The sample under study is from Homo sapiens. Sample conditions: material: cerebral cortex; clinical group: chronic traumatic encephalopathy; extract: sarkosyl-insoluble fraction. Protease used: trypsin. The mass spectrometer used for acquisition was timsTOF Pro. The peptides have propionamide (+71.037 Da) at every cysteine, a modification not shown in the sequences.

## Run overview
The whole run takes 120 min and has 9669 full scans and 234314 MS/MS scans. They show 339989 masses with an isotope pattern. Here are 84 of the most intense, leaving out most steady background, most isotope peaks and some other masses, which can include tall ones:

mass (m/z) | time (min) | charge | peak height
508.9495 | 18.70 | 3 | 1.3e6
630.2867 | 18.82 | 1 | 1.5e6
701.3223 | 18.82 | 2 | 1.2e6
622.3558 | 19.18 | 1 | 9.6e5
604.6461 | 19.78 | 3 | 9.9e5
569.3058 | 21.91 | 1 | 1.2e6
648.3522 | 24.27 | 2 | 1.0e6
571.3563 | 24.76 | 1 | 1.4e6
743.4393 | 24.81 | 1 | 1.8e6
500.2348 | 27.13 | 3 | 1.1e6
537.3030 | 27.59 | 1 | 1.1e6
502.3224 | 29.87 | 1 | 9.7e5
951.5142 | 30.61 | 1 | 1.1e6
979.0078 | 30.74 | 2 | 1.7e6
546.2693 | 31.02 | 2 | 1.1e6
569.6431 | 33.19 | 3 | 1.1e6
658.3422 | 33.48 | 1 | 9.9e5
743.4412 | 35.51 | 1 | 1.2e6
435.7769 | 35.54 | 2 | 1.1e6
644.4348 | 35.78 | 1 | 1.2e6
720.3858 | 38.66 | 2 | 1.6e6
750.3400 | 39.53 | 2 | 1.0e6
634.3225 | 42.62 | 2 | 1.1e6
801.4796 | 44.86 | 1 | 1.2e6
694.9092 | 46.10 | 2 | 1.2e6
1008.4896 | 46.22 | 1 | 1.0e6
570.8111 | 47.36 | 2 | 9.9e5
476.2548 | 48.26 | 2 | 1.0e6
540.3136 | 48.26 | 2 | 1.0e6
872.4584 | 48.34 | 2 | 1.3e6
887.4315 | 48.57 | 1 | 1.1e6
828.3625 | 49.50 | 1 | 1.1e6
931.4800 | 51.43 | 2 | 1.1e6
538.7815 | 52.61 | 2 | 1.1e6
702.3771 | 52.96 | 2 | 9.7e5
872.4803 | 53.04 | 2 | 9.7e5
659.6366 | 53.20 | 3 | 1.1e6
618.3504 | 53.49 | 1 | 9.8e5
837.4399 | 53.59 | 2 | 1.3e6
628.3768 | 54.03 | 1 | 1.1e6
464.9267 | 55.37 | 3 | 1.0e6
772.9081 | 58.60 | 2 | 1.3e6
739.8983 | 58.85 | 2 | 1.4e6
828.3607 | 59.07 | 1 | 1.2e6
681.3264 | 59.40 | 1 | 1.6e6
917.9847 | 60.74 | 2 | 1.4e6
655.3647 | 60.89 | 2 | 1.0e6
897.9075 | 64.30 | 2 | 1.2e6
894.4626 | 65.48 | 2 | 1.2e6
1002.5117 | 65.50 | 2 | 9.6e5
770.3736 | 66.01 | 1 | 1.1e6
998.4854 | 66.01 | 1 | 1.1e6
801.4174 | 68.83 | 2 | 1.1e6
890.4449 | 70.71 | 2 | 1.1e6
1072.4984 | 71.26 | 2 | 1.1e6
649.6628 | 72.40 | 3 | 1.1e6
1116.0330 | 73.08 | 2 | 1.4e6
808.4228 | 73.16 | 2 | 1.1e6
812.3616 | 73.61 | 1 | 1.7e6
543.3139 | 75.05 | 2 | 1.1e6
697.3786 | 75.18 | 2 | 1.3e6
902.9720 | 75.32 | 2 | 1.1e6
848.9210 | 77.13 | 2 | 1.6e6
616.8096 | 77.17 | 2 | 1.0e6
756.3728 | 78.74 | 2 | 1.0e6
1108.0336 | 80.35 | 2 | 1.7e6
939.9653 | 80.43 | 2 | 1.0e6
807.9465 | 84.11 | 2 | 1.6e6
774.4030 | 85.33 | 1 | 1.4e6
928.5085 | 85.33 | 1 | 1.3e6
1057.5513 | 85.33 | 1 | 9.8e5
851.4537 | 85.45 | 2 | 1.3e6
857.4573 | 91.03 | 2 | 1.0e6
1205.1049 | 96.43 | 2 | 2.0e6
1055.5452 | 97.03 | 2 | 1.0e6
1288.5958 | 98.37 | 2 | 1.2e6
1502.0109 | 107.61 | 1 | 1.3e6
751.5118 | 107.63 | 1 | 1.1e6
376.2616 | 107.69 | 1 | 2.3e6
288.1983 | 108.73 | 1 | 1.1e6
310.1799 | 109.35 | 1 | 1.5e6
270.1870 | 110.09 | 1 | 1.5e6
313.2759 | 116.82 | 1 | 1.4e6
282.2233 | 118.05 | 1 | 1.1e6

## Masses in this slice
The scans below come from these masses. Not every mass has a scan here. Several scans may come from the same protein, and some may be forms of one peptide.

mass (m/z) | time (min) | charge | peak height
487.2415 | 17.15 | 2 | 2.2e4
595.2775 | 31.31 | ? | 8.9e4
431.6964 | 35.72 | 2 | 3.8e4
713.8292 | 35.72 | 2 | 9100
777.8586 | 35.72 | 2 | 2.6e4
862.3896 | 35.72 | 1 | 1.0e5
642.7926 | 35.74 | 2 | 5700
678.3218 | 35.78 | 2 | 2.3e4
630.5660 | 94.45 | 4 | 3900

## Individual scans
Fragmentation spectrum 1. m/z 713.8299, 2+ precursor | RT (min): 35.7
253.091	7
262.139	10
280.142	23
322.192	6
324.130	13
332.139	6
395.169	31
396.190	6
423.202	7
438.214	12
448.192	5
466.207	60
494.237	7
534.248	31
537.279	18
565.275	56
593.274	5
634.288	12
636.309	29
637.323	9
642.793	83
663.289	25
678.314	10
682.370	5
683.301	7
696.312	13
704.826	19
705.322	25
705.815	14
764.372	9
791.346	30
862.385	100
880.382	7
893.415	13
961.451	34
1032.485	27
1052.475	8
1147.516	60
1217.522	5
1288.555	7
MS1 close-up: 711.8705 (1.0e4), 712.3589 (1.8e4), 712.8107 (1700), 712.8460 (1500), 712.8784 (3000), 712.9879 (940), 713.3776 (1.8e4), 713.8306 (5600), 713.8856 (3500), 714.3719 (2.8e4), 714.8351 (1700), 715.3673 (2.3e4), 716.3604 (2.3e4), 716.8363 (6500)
Fragment ions: y_4 (534.248); y_5 (663.289); y_6 (791.346); y_7 (862.385); y_8 (961.451); y_9 (1032.485); y_10 (1147.516); y_11 2+ (642.793); y_12 2+ (678.314); b_3 (280.142); b_4 (395.169); b_5 (466.207); b_6 (565.275); b_7 (636.309); b_8 (764.372); b_9 (893.415); y_2-NH3 (332.139); y_11-NH3 2+ (634.288); b_5-H2O (448.192); a_5 (438.214); a_6 (537.279); parent-H2O 2+ (704.826); parent-NH3 2+ (705.322); internal AHD (324.130); internal HDAV (423.202)
Candidate: AAHDAVAQEGQCR
Confidence in the match: 0.99

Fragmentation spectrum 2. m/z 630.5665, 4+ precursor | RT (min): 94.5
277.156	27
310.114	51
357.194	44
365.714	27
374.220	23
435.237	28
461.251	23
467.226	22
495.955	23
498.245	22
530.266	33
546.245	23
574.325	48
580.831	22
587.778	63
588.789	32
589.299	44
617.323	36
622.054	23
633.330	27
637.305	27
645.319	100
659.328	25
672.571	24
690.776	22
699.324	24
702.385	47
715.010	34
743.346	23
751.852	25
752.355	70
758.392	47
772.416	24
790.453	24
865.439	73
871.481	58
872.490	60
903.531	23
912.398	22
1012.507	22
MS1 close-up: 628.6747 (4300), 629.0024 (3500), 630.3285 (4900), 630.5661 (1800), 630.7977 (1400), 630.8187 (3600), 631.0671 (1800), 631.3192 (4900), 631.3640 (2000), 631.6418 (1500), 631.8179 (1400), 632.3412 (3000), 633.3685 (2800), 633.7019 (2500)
Fragment ions: y_5 (589.299); y_6 (752.355); y_7 (865.439); y_9 2+ (530.266); y_10 2+ (587.778); y_11 2+ (637.305); b_4 (498.245); b_5 (645.319); b_6 (758.392); b_7 (871.481); a_5 (617.323); internal DGH (310.114); internal NFHF (546.245); b_7 isotope (872.490)
Candidate: VNFHFILFNNVDGHLYELDGR
Confidence in the match: 0.99

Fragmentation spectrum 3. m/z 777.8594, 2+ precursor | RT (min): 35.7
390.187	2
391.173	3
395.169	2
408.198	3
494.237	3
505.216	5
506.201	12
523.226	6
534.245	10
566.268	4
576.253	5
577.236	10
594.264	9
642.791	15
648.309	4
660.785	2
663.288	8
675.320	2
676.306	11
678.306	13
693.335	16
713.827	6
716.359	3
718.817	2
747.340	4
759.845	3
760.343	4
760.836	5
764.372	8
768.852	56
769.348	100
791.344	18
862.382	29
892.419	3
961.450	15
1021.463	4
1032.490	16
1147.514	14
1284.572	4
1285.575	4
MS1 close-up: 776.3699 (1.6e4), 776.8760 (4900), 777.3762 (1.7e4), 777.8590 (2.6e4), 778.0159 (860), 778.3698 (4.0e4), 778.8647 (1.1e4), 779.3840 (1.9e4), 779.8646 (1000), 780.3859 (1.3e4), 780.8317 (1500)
Relative to scan 1, this peptide measures about 128.06 Da heavier. The two peak together, so the shorter may have broken off the longer in the ion source. Recurring here: that scan's y_5, y_6, y_7, y_8, y_9, y_10, y_11 2+ and y_12 2+. Moved by the same mass: scan 1's b_3 to 408.198 (b_4 here), b_4 to 523.226 (b_5 here), b_5 to 594.264 (b_6 here), b_6 to 693.335 (b_7 here), b_7 to 764.372 (b_8 here).
Fragment ions: y_4 (534.245); y_5 (663.288); y_6 (791.344); y_7 (862.382); y_8 (961.450); y_9 (1032.490); y_10 (1147.514); y_11 (1284.572); y_11 2+ (642.791); y_12 2+ (678.306); y_13 2+ (713.827); b_4 (408.198); b_5 (523.226); b_6 (594.264); b_7 (693.335); b_8 (764.372); b_9 (892.419); b_10 (1021.463); b_4-H2O (390.187); b_4-NH3 (391.173); b_5-H2O (505.216); b_5-NH3 (506.201); b_6-H2O (576.253); b_6-NH3 (577.236); b_7-H2O (675.320); b_7-NH3 (676.306); b_8-NH3 (747.340); a_6 (566.268); parent-H2O 2+ (768.852); parent-NH3 2+ (769.348); internal AAHD (395.169); y_11 isotope (1285.575)
Candidate: QAAHDAVAQEGQCR
Confidence in the match: 0.99

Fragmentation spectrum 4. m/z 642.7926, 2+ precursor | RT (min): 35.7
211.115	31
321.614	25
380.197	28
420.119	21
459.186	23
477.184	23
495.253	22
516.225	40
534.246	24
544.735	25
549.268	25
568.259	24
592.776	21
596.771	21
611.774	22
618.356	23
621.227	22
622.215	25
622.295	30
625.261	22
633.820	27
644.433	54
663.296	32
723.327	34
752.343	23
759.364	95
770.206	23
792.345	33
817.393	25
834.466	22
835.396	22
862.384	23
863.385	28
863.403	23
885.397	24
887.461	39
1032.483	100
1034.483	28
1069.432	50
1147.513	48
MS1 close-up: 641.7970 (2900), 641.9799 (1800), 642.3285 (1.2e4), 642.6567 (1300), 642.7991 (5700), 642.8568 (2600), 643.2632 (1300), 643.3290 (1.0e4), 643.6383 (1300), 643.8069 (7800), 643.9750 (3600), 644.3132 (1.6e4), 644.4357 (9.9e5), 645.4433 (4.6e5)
Compared with scan 1, the neutral mass is about 142.07 Da lighter. Shared peaks include scan 1's y_4, y_5, y_7, y_9 and y_10. Moved by the same mass: scan 1's b_8 to 622.295 (b_6 here).
Fragment ions: y_4 (534.246); y_5 (663.296); y_7 (862.384); y_9 (1032.483); y_10 (1147.513); b_6 (622.295)
Candidate: HDAVAQEGQCR
Confidence in the match: 0.99

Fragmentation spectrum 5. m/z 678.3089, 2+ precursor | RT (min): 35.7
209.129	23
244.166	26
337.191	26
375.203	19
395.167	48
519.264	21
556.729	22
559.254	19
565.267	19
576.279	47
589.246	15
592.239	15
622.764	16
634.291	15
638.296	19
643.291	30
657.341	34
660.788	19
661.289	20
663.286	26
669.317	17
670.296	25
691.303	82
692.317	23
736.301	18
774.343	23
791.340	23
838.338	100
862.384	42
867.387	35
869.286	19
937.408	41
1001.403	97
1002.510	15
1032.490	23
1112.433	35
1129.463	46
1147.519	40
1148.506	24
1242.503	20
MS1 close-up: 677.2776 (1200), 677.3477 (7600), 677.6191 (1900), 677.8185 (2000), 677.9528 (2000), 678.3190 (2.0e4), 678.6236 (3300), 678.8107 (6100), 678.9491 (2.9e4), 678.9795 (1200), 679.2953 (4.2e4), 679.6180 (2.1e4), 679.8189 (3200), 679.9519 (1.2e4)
Relative to scan 4, this peptide measures about 71.03 Da heavier. Shared peaks include scan 4's y_5, y_7, y_9 and y_10.
Fragment ions: y_5 (663.286); y_6 (791.340); y_7 (862.384); y_9 (1032.490); y_10 (1147.519); b_4 (395.167); b_6 (565.267)
Candidate: AHDAVAQEGQCR
Confidence in the match: 0.99

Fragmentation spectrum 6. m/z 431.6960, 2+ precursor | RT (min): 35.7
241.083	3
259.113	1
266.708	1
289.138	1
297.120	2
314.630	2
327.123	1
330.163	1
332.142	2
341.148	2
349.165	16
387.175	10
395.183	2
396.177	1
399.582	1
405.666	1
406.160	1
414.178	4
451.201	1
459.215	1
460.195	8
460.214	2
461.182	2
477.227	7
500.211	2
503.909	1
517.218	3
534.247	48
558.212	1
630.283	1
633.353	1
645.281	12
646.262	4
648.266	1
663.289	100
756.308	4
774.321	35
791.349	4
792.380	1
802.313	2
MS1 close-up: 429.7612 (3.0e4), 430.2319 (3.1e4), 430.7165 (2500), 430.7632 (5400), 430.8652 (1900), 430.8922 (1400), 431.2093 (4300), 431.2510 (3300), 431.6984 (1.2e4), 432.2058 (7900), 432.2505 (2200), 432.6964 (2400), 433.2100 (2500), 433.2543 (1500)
Relative to scan 1, the neutral mass is about 564.27 Da lighter. The two peak together, so the shorter may have broken off the longer in the ion source. The peaks in common include that scan's y_4, y_5 and y_6. Shifted by that mass, divided by the ion's charge: that scan's y_12 2+ to 396.177 (y_6 2+ here).
Fragment ions: y_2 (349.165); y_3 (477.227); y_4 (534.247); y_5 (663.289); y_6 (791.349); y_6 2+ (396.177); y_3-H2O (459.215); y_3-NH3 (460.195); y_4-NH3 (517.218); y_4-NH3 2+ (259.113); y_5-H2O (645.281); y_5-NH3 (646.262); y_6-NH3 (774.321); y_6-H2O 2+ (387.175)
Candidate: AQEGQCR
Confidence in the match: 0.99

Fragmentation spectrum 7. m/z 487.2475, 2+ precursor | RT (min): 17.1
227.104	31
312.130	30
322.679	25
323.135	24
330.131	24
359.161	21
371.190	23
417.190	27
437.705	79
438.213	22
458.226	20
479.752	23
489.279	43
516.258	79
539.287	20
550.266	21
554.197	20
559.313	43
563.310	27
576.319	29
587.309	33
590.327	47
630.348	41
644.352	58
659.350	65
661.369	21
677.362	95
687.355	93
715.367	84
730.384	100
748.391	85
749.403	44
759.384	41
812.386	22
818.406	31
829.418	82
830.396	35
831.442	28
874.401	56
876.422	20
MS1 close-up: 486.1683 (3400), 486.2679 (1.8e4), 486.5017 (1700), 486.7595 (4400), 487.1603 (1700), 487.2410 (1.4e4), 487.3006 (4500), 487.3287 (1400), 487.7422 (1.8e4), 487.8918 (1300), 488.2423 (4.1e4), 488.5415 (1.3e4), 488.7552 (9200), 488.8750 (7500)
Fragment ions: y_3 (417.190); y_4 (516.258); y_5 (644.352); y_5 2+ (322.679); y_6 (759.384); y_7 (874.401); y_7 2+ (437.705); b_3 (330.131); b_4 (458.226); b_7 (818.406); y_6-H2O 2+ (371.190); b_5-H2O (539.287)
Candidate: VDDKVNFH
Confidence in the match: 0.99

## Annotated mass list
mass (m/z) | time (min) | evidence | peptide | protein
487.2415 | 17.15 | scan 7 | VDDKVNFH | UCHL1
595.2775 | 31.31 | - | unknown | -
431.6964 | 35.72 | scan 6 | AQEGQCR | UCHL1
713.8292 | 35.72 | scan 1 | AAHDAVAQEGQCR | UCHL1
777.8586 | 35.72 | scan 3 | QAAHDAVAQEGQCR | UCHL1
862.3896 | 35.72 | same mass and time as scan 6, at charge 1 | AQEGQCR | UCHL1
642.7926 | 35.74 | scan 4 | HDAVAQEGQCR | UCHL1
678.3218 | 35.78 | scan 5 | AHDAVAQEGQCR | UCHL1
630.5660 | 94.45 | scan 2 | VNFHFILFNNVDGHLYELDGR | UCHL1

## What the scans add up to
- Scans 1, 2, 3, 4, 5, 6 and 7: 7 peptides of Ubiquitin carboxyl-terminal hydrolase isozyme L1 (UCHL1, P09936). These scans cover residues 140-178 of its 223 residues.